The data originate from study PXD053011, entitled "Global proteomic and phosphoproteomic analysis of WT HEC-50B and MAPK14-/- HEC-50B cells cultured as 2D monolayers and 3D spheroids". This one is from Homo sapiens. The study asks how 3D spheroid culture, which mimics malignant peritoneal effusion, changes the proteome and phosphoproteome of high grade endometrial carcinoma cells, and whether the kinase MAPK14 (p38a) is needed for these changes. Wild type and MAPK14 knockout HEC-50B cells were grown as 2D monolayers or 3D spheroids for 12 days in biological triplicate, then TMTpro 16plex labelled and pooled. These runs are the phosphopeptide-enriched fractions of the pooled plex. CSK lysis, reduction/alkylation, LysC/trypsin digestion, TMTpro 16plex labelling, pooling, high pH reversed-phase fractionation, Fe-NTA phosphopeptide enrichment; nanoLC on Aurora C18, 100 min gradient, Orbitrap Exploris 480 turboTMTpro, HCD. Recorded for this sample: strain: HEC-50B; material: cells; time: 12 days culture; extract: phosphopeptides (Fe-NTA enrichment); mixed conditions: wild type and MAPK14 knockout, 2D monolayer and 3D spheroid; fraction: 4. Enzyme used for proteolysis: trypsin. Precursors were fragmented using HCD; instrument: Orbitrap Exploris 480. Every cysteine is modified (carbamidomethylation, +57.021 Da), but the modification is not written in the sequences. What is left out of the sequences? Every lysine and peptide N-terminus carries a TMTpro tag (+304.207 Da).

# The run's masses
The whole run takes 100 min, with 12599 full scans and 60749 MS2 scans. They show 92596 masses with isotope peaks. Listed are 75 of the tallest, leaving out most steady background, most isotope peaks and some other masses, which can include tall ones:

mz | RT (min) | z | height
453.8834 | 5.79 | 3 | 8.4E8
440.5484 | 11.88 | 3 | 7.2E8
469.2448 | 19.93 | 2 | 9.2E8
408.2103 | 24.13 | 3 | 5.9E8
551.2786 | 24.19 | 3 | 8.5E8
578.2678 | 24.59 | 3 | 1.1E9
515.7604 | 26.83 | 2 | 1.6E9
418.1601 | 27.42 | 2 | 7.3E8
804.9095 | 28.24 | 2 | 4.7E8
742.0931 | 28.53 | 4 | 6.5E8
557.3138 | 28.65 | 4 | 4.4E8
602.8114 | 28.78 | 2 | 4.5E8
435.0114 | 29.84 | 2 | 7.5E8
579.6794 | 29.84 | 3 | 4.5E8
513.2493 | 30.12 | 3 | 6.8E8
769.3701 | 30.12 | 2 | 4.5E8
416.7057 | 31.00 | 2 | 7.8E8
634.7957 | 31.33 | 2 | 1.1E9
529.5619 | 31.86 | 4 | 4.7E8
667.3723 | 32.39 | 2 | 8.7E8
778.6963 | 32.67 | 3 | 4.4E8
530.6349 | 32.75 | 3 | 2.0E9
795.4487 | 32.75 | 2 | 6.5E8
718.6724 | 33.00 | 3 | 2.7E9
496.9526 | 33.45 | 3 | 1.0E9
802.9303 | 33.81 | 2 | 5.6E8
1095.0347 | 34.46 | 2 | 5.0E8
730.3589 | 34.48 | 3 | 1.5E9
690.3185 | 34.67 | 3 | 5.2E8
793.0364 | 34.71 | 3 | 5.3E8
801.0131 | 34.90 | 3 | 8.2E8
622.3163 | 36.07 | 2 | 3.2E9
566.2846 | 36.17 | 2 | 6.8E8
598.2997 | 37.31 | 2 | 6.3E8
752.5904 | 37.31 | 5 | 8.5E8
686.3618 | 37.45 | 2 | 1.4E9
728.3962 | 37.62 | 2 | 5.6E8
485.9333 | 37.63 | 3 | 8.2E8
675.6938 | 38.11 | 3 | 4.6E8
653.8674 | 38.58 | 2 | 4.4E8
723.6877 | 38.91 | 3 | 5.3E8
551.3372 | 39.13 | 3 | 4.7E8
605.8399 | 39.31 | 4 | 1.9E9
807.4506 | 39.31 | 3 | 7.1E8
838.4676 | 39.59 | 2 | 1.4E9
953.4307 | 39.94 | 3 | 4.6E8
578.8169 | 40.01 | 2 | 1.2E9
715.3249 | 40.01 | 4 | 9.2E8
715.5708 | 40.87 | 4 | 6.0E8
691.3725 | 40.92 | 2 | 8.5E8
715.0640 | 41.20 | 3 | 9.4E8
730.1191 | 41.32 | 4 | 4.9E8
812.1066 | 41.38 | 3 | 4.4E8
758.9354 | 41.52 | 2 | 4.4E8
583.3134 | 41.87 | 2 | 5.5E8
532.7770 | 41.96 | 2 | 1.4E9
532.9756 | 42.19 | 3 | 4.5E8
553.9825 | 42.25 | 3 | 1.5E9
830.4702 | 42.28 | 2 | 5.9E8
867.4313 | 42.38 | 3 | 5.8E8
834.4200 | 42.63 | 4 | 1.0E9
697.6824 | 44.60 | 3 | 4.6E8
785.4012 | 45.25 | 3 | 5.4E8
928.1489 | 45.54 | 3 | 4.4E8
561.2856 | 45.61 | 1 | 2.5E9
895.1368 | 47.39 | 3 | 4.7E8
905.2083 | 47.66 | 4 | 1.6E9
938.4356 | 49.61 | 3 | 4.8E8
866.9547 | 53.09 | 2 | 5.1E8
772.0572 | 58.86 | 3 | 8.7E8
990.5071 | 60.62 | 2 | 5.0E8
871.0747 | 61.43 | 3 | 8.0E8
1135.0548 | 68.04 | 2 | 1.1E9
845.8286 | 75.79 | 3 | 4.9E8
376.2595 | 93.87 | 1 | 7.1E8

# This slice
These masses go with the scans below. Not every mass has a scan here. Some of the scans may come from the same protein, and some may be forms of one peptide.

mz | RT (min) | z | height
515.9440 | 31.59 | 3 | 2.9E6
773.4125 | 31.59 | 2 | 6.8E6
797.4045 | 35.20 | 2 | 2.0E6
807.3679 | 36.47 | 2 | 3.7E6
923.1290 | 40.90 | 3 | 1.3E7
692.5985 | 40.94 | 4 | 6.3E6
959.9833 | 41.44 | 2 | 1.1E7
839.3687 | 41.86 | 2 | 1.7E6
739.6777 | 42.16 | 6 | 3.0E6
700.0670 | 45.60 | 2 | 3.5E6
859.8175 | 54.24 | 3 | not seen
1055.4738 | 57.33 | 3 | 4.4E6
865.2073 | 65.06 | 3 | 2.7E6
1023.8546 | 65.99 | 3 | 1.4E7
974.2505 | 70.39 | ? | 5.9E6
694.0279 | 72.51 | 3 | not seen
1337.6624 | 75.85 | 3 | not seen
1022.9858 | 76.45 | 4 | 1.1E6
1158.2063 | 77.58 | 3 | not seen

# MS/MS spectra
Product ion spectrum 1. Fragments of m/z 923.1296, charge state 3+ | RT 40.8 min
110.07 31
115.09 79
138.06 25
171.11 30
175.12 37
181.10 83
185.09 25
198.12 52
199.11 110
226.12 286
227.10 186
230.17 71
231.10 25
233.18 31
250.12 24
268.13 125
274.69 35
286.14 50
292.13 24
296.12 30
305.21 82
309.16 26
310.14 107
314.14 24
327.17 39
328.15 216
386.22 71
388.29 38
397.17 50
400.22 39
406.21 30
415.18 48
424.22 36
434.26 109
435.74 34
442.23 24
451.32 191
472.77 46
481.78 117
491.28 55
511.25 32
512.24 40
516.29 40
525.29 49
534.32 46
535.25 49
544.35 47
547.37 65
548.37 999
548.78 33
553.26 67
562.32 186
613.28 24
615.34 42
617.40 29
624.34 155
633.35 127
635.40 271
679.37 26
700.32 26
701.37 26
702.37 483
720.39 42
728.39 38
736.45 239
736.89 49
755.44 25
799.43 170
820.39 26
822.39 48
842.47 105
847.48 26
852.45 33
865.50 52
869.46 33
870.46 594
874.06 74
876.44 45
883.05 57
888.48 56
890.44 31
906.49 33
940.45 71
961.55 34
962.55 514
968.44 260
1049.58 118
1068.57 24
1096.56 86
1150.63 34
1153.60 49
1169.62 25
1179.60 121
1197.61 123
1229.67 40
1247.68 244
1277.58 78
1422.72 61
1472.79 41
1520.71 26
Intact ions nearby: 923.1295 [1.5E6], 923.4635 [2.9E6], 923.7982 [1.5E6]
Matches: {"EGAAS(ph)PAPETPQPTSPETSPK": 0.99}
Peak annotations: 171.11 is internal TP-CO, 181.10 is internal TP-H2O, 185.09 is internal SP, 198.12 is internal PQ-CO, 199.11 is internal TP, 226.12 is internal PQ, 227.10 is internal PE, 231.10 is internal ET, 268.13 is internal PTS-H2O, 274.69 is y2^2+, 286.14 is internal PTS, 296.12 is internal SPE-H2O, 305.21 is whole tag, 309.16 is internal TPQ-H2O, 310.14 is internal PET-H2O, 314.14 is internal SPE, 327.17 is internal TPQ, 328.15 is internal PET, 415.18 is internal TSPE, 424.22 is internal TPQP, 434.26 is b1, 451.32 is y1, 472.77 is y6-H2O^2+, 481.78 is y6^2+, 491.28 is b2, 511.25 is internal PQPTS, 512.24 is internal PTSPE, 516.29 is y7-H2O^2+, 525.29 is y7^2+, 534.32 is a3, 548.37 is y2, 553.26 is internal PETPQ, 562.32 is b3, 613.28 is internal PTSPET, 615.34 is b4-H2O, 617.40 is y3-H2O, 624.34 is y9^2+, 633.35 is b4, 635.40 is y3, 679.37 is y10-H2O^2+, 702.37 is b5-H3PO4, 728.39 is y11-NH3^2+, 736.45 is y4, 736.89 is y11^2+, 799.43 is b6-H3PO4, 847.48 is y5-H2O, 865.50 is y5, 870.46 is b7-H3PO4, 940.45 is a7, 962.55 is y6, 968.44 is b7, 1049.58 is y7, 1096.56 is b9-H3PO4, 1150.63 is y8, 1197.61 is b10-H3PO4, 1229.67 is y9-H2O, 1247.68 is y9, 1277.58 is b10-H2O, 1422.72 is b12-H3PO4, 1472.79 is y11, 1520.71 is b12

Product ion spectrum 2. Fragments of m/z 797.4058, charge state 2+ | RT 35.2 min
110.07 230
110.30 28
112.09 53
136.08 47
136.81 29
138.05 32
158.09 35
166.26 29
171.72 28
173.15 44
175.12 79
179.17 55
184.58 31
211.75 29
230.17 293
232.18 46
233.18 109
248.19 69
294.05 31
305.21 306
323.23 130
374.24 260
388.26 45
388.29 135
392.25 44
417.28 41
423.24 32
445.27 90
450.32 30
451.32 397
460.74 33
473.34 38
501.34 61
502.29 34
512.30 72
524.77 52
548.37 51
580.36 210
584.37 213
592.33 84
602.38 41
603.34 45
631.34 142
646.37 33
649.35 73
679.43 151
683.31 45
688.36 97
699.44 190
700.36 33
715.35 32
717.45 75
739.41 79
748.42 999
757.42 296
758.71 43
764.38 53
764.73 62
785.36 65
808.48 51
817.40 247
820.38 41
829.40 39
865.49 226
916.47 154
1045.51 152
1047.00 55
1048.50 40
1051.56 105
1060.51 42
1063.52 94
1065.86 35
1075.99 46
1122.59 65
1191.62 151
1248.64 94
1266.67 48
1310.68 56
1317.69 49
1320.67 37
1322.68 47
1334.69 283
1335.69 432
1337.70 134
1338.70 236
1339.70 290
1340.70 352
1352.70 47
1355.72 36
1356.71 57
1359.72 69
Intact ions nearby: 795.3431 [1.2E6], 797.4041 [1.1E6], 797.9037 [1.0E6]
Matches: {"S(ph)AGEGEVEK": 0.99}
Peak annotations: 305.21 is whole tag, 445.27 is b2-H3PO4, 451.32 is y1, 502.29 is b3-H3PO4, 580.36 is y2, 631.34 is b4-H3PO4, 679.43 is y3, 688.36 is b5-H3PO4, 748.42 is precursor-H3PO4^2+, 808.48 is y4, 817.40 is b6-H3PO4, 865.49 is y5, 916.47 is b7-H3PO4, 1045.51 is b8-H3PO4, 1051.56 is y7, 1122.59 is y8

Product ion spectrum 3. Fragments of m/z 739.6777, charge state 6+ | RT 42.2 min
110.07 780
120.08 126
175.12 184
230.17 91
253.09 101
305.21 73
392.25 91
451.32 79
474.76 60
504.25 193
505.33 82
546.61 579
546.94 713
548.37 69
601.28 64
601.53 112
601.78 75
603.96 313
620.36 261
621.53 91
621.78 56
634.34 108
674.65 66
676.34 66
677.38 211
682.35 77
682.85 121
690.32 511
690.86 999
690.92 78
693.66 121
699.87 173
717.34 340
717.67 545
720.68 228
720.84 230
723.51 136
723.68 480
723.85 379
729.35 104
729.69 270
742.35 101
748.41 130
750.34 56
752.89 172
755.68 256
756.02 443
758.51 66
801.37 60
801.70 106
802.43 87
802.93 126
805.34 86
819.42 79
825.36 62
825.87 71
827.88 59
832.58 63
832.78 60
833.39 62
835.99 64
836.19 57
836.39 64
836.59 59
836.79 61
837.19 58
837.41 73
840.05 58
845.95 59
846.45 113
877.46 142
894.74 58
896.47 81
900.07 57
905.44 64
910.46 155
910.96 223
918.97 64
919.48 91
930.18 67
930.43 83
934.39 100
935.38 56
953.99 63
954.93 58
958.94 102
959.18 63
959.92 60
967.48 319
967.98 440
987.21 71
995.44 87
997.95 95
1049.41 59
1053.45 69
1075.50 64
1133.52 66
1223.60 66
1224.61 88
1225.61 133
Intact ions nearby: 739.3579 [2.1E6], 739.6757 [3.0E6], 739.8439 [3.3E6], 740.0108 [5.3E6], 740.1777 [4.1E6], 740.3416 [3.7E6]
Matches: {"SLDGAEFSRPAS(ph)VSENHDAGPDGDKRDEDGESGGQR": 0.75, "SLDGAEFS(ph)RPASVSENHDAGPDGDKRDEDGESGGQR": 0.15, "SLDGAEFSRPASVS(ph)ENHDAGPDGDKRDEDGESGGQR": 0.10}
Same sequence; the site is what is uncertain.
Peak annotations (top candidate): 110.07 is H immonium, 120.08 is F immonium, 175.12 is y1, 253.09 is internal HD, 305.21 is whole tag, 392.25 is b1, 504.25 is y5, 505.33 is b2, 546.61 is y12^3+, 546.94 is y12^3+ iso1, 603.96 is y14^3+, 620.36 is b3, 634.34 is b9^2+, 674.65 is y16^3+, 677.38 is b4, 690.32 is y7, 693.66 is y17^3+, 717.34 is y18^3+, 717.67 is y18^3+ iso1, 748.41 is b5, 752.89 is b12-H3PO4^2+, 755.68 is y19^3+, 756.02 is y19^3+ iso1, 801.37 is y20^3+, 801.70 is y20^3+ iso1, 802.43 is b13-H3PO4^2+, 802.93 is b13-H3PO4^2+ iso1, 805.34 is y8, 819.42 is y12^2+, 845.95 is b14-H3PO4^2+, 846.45 is b14-H3PO4^2+ iso1, 877.46 is b6, 905.44 is y14^2+, 910.46 is b15-H3PO4^2+, 910.96 is b15-H3PO4^2+ iso1, 934.39 is y9, 967.48 is b16-H3PO4^2+, 967.98 is b16-H3PO4^2+ iso1, 1049.41 is y10, 1075.50 is y18^2+

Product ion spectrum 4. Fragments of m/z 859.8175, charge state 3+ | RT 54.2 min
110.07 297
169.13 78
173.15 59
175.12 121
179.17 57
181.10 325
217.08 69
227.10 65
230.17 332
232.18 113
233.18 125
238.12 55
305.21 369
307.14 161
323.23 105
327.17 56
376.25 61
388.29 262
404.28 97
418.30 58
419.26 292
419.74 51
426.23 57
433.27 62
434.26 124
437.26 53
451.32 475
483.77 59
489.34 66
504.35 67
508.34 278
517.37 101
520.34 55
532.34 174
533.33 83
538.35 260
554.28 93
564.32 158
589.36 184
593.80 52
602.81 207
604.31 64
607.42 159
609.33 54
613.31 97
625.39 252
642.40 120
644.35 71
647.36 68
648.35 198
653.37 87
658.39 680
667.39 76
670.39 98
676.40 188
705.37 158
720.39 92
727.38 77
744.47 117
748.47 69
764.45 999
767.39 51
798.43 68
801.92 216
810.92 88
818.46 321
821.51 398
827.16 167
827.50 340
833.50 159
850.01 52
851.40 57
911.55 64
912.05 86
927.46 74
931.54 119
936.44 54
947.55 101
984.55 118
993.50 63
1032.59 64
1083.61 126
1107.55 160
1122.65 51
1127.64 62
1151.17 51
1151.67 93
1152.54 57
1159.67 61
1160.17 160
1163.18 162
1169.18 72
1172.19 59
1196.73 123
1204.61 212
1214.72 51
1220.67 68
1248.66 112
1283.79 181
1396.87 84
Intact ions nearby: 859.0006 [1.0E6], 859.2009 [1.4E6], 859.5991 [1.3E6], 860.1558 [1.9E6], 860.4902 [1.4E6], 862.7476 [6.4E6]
Matches: {"NLGS(ph)PTQVISKPESK": 0.85, "NLGSPT(ph)QVISKPESK": 0.10}
Same sequence; the site is what is uncertain.
Peak annotations (top candidate): 305.21 is whole tag, 327.17 is internal PTQ, 419.26 is b1, 426.23 is internal PTQV, 451.32 is y1, 504.35 is a2, 520.34 is y2-H2O, 532.34 is b2, 538.35 is y2, 589.36 is b3, 642.40 is y6^2+, 658.39 is b4-H3PO4, 667.39 is y3, 748.47 is y8^2+, 764.45 is y4, 827.16 is precursor-H3PO4^3+, 827.50 is precursor-H3PO4^3+ iso1, 911.55 is y11^2+, 912.05 is y11^2+ iso1, 936.44 is b6-H2O, 984.55 is b7-H3PO4, 1083.61 is b8-H3PO4, 1283.79 is y6, 1396.87 is y7

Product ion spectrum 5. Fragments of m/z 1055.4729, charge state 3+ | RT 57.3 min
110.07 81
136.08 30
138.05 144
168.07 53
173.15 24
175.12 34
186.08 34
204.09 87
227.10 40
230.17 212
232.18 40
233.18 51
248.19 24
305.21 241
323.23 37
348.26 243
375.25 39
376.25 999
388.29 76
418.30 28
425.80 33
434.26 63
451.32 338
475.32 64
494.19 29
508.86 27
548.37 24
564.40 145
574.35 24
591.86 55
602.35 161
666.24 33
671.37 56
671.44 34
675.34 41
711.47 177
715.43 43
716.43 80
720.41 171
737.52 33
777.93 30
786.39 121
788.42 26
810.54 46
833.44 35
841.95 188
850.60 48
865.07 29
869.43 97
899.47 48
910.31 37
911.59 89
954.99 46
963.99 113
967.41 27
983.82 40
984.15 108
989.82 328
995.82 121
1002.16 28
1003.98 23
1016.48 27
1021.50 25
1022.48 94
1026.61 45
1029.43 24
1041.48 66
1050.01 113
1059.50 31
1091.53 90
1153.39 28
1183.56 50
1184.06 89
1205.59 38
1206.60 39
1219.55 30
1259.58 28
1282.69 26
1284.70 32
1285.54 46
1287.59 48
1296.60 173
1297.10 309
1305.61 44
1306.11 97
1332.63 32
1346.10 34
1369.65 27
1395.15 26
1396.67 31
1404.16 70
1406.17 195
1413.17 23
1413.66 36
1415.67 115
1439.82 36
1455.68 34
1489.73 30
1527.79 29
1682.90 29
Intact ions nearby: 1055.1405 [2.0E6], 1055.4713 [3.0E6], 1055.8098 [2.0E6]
Matches: {"APES(ph)DT(ph)GDEDQDQERDTVFLK at M+1": 0.99}
Peak annotations: 227.10 is internal PE, 305.21 is whole tag, 348.26 is a1, 376.25 is b1, 451.32 is y1, 564.40 is y2, 574.35 is a3, 591.86 is y7^2+, 602.35 is b3, 671.37 is b4-H3PO4, 711.47 is y3, 720.41 is y9^2+, 777.93 is y10^2+, 786.39 is b5-H3PO4, 810.54 is y4, 833.44 is y11-NH3^2+, 841.95 is y11^2+, 899.47 is y12^2+, 911.59 is y5, 954.99 is y13-H2O^2+, 963.99 is y13^2+, 967.41 is b6-H3PO4, 1021.50 is y14^2+, 1022.48 is precursor-H3PO4^3+, 1026.61 is y6, 1050.01 is y15^2+, 1091.53 is y16-H3PO4^2+, 1439.82 is y9, 1682.90 is y11

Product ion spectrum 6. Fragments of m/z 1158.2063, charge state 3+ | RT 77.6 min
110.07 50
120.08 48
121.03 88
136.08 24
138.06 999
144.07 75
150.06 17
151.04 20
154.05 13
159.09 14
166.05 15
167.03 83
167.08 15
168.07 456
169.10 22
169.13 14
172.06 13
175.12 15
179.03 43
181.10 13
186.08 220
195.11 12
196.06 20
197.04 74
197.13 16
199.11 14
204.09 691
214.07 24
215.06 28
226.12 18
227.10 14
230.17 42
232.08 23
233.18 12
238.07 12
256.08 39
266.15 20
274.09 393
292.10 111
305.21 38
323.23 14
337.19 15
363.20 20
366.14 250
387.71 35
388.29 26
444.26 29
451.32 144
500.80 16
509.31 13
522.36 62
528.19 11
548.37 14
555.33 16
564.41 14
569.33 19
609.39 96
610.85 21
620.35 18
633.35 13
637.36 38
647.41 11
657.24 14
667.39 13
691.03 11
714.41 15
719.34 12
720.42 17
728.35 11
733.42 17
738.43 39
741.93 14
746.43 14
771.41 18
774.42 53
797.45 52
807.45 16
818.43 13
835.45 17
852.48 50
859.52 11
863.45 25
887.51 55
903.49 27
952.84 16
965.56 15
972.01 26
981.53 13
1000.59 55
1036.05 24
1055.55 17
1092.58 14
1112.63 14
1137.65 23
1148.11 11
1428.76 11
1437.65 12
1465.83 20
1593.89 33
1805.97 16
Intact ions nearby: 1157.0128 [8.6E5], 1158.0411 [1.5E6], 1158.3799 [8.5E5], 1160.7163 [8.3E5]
Matches: no confident match

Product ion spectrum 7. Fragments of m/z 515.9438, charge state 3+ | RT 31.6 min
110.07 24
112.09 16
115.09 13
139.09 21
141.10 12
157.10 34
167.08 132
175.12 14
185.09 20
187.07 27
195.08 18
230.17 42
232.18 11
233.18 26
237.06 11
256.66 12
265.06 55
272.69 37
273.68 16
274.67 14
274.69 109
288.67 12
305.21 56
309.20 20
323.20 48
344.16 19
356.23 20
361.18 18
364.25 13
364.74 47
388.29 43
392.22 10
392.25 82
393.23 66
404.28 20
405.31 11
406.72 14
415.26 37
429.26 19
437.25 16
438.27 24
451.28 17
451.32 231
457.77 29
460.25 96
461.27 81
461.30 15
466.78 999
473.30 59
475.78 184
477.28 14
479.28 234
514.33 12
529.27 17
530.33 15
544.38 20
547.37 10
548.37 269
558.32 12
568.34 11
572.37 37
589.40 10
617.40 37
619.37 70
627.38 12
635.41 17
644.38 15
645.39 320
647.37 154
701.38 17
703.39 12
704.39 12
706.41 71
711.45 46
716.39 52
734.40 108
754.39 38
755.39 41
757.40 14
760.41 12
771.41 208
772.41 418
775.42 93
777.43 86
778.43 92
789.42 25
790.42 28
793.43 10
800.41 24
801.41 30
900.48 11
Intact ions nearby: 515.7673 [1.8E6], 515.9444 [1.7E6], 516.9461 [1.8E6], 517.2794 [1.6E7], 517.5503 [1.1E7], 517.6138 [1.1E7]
Matches: {"SSPASPS(ph)PK": 0.95}
Peak annotations: 274.69 is y2^2+, 305.21 is whole tag, 309.20 is y3-H3PO4^2+, 364.25 is a1, 392.25 is b1, 406.72 is y4^2+, 451.28 is a2, 451.32 is y1, 461.27 is b2-H2O, 479.28 is b2, 548.37 is y2, 558.32 is b3-H2O, 617.40 is y3-H3PO4, 619.37 is a4, 647.37 is b4, 706.41 is a5, 716.39 is b5-H2O, 734.40 is b5, 900.48 is b7-H3PO4

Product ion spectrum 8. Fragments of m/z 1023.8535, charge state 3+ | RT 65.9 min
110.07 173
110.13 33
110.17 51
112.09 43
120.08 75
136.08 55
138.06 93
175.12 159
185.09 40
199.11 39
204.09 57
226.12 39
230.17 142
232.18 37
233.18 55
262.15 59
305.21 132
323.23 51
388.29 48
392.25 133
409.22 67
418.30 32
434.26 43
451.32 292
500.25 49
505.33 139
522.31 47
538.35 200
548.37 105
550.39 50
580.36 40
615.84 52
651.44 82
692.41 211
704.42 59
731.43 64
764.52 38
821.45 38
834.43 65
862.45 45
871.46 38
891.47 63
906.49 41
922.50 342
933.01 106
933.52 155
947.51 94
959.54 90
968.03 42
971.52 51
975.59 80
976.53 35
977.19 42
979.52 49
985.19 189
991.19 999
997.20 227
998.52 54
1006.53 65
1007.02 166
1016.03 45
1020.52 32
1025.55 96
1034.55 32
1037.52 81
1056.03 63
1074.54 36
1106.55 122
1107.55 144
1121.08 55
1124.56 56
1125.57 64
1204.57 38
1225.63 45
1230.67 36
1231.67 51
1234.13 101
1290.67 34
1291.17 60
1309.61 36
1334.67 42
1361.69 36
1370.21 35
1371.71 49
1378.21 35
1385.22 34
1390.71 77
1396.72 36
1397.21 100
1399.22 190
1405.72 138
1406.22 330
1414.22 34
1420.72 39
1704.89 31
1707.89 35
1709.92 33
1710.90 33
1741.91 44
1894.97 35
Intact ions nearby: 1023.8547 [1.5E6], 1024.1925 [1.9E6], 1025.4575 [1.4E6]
Matches: {"SLPELDRDKSDS(ph)DTEGLLFSR at M+1": 0.95}
Peak annotations: 112.09 is R-NH3 immonium, 120.08 is F immonium, 175.12 is y1, 262.15 is y2, 305.21 is whole tag, 392.25 is b1, 409.22 is y3, 505.33 is b2, 522.31 is y4, 615.84 is b8^2+, 692.41 is y6, 731.43 is b4, 821.45 is y7, 922.50 is y8, 933.01 is b11^2+, 933.52 is b11^2+ iso1, 959.54 is b6, 1006.53 is y15-H3PO4^2+, 1007.02 is y15-H3PO4^2+ iso1, 1037.52 is y9, 1106.55 is y10-H3PO4, 1107.55 is y10-H3PO4 iso1, 1124.56 is b14^2+, 1230.67 is b8, 1231.67 is b8 iso1

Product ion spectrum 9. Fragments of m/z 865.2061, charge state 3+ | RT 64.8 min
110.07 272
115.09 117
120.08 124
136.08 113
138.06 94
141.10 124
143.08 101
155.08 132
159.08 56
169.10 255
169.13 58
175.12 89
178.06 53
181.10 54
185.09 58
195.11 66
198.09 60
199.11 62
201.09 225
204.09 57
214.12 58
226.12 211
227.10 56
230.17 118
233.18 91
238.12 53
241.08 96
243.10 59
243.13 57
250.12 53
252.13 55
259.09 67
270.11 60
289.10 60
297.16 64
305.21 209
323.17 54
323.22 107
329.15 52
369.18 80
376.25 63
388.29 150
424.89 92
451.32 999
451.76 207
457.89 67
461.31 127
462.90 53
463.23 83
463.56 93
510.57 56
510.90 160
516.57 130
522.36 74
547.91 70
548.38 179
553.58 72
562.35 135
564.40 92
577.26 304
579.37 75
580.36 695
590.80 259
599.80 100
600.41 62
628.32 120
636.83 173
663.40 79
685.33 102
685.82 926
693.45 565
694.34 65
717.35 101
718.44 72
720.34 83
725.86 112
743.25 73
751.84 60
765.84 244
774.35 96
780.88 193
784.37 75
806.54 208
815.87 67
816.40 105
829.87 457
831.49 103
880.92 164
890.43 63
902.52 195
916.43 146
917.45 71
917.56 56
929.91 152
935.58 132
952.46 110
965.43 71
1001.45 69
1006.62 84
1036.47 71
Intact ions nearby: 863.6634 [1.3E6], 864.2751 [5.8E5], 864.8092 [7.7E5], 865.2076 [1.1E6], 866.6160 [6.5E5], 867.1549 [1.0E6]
Matches: unassigned

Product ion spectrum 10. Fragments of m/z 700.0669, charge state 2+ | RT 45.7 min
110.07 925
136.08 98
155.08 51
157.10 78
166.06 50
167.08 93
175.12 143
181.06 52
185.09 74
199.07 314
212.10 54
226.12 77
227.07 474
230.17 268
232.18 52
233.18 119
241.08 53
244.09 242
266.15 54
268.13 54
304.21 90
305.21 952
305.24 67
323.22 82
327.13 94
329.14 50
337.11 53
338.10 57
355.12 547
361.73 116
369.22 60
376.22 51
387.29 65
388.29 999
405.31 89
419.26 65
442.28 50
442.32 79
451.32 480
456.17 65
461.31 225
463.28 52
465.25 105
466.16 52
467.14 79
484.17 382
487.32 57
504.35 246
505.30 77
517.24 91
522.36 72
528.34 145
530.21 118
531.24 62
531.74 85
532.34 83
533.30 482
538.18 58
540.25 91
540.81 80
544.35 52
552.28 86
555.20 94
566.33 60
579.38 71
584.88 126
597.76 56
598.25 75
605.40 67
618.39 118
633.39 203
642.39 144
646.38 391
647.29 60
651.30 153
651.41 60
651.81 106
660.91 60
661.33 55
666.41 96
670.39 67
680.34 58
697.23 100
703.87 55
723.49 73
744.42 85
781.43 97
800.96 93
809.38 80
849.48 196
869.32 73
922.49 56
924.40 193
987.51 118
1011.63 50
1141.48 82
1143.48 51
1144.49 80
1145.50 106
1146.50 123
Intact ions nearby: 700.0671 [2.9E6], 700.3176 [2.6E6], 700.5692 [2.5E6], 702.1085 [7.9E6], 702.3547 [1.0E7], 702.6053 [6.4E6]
Matches: no reliable match

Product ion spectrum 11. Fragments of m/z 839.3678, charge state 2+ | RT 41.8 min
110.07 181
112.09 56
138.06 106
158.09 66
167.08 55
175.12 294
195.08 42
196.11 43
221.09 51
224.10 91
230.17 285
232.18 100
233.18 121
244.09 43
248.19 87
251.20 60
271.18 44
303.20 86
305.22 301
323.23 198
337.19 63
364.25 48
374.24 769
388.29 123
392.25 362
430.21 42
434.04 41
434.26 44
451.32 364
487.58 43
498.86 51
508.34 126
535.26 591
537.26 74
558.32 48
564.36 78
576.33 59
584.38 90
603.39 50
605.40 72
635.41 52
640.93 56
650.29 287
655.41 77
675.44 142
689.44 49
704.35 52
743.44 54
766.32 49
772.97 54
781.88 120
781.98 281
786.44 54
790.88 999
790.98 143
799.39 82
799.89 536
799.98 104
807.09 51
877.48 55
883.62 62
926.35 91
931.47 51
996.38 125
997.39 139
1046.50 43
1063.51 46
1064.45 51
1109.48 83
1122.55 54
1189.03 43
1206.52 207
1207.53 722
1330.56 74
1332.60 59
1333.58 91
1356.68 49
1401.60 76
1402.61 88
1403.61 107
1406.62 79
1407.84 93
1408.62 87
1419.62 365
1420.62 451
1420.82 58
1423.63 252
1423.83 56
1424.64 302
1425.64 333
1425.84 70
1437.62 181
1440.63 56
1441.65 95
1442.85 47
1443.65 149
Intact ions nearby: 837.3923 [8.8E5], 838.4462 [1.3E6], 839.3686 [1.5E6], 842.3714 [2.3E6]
Matches: {"S(ph)PLACDDCSLR": 0.90}
Peak annotations: 112.09 is R-NH3 immonium, 158.09 is y1-NH3, 175.12 is y1, 271.18 is y2-NH3, 305.22 is whole tag, 535.26 is y4, 584.38 is b3-H3PO4, 650.29 is y5, 655.41 is b4-H3PO4, 996.38 is y8, 997.39 is y8 iso1, 1109.48 is y9, 1206.52 is y10

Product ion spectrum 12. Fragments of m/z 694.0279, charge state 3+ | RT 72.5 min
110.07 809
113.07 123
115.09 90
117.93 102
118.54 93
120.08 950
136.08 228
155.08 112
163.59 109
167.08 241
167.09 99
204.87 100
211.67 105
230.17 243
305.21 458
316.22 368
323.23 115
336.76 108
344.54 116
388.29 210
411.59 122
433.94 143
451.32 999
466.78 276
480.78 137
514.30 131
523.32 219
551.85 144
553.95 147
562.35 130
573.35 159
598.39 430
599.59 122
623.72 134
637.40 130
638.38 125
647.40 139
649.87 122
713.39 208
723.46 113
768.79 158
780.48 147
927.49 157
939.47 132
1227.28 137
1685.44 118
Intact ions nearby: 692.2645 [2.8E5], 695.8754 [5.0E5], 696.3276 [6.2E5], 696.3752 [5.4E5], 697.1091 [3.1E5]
Matches: unidentified

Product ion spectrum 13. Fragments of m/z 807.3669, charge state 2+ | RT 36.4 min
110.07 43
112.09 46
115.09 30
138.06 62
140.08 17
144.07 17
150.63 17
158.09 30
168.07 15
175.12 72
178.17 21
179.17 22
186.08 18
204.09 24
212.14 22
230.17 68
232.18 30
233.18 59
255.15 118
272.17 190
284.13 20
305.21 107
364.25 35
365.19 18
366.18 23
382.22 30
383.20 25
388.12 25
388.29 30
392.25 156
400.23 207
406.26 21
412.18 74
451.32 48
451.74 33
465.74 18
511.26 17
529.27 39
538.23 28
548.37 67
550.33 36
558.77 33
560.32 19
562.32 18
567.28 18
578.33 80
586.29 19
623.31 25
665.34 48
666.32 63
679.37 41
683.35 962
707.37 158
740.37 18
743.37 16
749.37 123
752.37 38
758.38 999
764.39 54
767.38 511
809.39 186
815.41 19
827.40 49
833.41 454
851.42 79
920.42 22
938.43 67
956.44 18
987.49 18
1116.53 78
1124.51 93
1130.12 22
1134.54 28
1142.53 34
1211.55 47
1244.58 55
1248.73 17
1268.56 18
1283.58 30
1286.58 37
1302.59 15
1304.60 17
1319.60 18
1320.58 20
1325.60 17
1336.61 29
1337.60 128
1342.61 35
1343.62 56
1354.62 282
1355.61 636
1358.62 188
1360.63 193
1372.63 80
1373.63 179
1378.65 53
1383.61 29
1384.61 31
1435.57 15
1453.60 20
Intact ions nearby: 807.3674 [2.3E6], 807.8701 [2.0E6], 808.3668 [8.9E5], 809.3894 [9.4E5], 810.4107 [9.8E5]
Matches: {"SWEGS(ph)PGEQPR": 0.99}
Peak annotations: 112.09 is R-NH3 immonium, 158.09 is y1-NH3, 175.12 is y1, 255.15 is y2-NH3, 272.17 is y2, 284.13 is internal PGE, 305.21 is whole tag, 364.25 is a1, 382.22 is y3-H2O, 383.20 is y3-NH3, 392.25 is b1, 400.23 is y3, 412.18 is internal PGEQ, 511.26 is y4-H2O, 529.27 is y4, 550.33 is a2, 560.32 is b2-H2O, 578.33 is b2, 586.29 is y5, 665.34 is y6-H2O, 666.32 is y6-NH3, 679.37 is a3, 683.35 is y6, 707.37 is b3, 752.37 is y7-H3PO4, 758.38 is precursor-H3PO4^2+, 764.39 is b4, 809.39 is y8-H3PO4, 833.41 is b5-H3PO4, 938.43 is y9-H3PO4, 987.49 is b7-H3PO4, 1116.53 is b8-H3PO4, 1124.51 is y10-H3PO4, 1244.58 is b9-H3PO4

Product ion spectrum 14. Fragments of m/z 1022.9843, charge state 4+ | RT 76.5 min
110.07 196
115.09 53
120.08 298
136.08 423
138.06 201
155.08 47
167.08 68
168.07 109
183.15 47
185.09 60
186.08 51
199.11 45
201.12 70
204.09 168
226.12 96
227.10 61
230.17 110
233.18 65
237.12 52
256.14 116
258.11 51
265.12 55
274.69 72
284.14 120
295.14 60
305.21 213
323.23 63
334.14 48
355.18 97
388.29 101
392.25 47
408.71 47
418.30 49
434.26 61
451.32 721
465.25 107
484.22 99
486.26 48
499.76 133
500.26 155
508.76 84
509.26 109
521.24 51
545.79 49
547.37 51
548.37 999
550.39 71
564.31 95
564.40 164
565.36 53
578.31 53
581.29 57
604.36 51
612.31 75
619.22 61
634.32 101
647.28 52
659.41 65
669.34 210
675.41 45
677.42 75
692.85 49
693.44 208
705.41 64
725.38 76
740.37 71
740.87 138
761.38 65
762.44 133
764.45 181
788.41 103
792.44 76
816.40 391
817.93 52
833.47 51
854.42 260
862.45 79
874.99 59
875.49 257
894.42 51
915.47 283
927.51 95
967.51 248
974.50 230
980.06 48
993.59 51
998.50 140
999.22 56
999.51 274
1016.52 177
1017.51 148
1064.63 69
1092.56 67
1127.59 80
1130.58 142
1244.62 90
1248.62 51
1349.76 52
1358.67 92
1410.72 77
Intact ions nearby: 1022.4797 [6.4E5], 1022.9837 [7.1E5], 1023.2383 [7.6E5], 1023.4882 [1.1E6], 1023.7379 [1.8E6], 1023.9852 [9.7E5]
Matches: {"CFGFVTYSNVEEADAAMAAS(ph)PHAVDGNTVELK": 0.75, "CFGFVTYS(ph)NVEEADAAMAASPHAVDGNTVELK": 0.10}
Same sequence; the site is what is uncertain.
Peak annotations (top candidate): 110.07 is H immonium, 120.08 is F immonium, 136.08 is Y immonium, 258.11 is internal ADA, 305.21 is whole tag, 451.32 is y1, 465.25 is b1, 564.40 is y2, 612.31 is b2, 669.34 is b3, 693.44 is y3, 788.41 is a4, 792.44 is y12^2+, 816.40 is b4, 915.47 is b5, 998.50 is precursor-H3PO4^4+, 1016.52 is b6, 1064.63 is y7, 1248.62 is b8-H2O, 1349.76 is y10

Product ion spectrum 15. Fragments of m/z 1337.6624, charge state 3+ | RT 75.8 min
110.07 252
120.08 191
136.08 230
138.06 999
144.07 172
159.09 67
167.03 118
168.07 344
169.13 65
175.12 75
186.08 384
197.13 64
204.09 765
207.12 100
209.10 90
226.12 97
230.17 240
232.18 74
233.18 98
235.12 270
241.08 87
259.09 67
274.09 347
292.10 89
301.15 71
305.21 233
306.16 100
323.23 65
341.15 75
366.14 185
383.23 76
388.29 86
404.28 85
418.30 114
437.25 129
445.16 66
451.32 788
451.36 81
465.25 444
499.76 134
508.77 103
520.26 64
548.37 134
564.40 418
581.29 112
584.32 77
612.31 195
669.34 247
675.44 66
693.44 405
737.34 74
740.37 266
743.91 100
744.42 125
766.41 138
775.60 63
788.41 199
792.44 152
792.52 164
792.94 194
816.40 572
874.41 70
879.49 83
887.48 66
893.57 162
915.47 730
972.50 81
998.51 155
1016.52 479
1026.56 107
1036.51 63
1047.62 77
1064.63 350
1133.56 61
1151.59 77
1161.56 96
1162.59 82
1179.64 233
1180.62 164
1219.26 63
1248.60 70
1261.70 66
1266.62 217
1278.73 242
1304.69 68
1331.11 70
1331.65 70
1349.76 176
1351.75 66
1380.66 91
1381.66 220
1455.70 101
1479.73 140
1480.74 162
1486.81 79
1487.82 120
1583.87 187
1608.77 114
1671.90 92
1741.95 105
Matches: {"CFGFVTYSNVEEADAAMAASPHAVDGNTVELK at M+2": 0.99}
Peak annotations: 110.07 is H immonium, 120.08 is F immonium, 136.08 is Y immonium, 207.12 is internal PH-CO, 209.10 is internal HA, 235.12 is internal PH, 241.08 is internal EE-H2O, 259.09 is internal EE, 301.15 is internal SNV, 305.21 is whole tag, 306.16 is internal PHA, 437.25 is a1, 445.16 is internal EEAD, 451.32 is y1, 465.25 is b1, 564.40 is y2, 584.32 is a2, 612.31 is b2, 669.34 is b3, 675.44 is y3-H2O, 693.44 is y3, 743.91 is y11^2+, 744.42 is y11^2+ iso1, 788.41 is a4, 792.44 is y12^2+, 792.52 is y4, 792.94 is y12^2+ iso1, 816.40 is b4, 887.48 is a5, 893.57 is y5, 915.47 is b5, 998.51 is b6-H2O, 1016.52 is b6, 1064.63 is y7, 1161.56 is b7-H2O, 1248.60 is b8-H2O, 1261.70 is y9-NH3, 1266.62 is b8, 1278.73 is y9, 1349.76 is y10, 1380.66 is b9, 1381.66 is b9 iso1, 1479.73 is b10, 1480.74 is b10 iso1, 1486.81 is y11, 1487.82 is y11 iso1, 1583.87 is y12, 1608.77 is b11, 1741.95 is y14

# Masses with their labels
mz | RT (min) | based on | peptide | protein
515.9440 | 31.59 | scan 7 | SSPASPS(ph)PK | EPB41L1
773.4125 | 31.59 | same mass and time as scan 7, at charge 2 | SSPASPS(ph)PK | EPB41L1
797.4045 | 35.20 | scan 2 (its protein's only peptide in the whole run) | S(ph)AGEGEVEK | CWC27 (rests on one peptide)
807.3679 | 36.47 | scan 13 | SWEGS(ph)PGEQPR | CCDC9
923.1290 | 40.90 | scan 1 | EGAAS(ph)PAPETPQPTSPETSPK | CCDC9
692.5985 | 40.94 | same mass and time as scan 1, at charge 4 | EGAAS(ph)PAPETPQPTSPETSPK | CCDC9
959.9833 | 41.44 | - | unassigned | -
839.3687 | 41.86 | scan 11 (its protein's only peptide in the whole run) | S(ph)PLACDDCSLR | INPP5E (rests on one peptide)
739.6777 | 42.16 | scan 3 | SLDGAEFSRPAS(ph)VSENHDAGPDGDKRDEDGESGGQR (site uncertain) | EPB41L1
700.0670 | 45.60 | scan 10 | unassigned | -
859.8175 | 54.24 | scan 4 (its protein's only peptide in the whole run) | NLGS(ph)PTQVISKPESK (site uncertain) | TINF2 (rests on one peptide)
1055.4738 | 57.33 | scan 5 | APES(ph)DT(ph)GDEDQDQERDTVFLK at M+1 | EPB41L1
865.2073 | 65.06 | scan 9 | unassigned | -
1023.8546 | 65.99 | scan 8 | SLPELDRDKSDS(ph)DTEGLLFSR at M+1 | EPB41L1
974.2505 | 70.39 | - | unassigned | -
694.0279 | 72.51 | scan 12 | unassigned | -
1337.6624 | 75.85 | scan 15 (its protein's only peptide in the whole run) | CFGFVTYSNVEEADAAMAASPHAVDGNTVELK at M+2 | HNRNPA0 (rests on one peptide)
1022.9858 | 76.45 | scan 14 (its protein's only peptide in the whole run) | CFGFVTYSNVEEADAAMAAS(ph)PHAVDGNTVELK (site uncertain) | HNRNPA0 (rests on one peptide)
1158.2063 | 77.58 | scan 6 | unassigned | -

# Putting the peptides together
- Scans 1 and 13: 2 peptides of Coiled-coil domain-containing protein 9 (CCDC9, Q9Y3X0). These scans cover residues 111-121 and 372-392 of its 531 residues.
- Scans 3, 5, 7 and 8: 4 peptides of Band 4.1-like protein 1 (EPB41L1, Q9H4G0). These scans cover residues 430-465, 540-548, 575-595 and 639-659 of its 881 residues.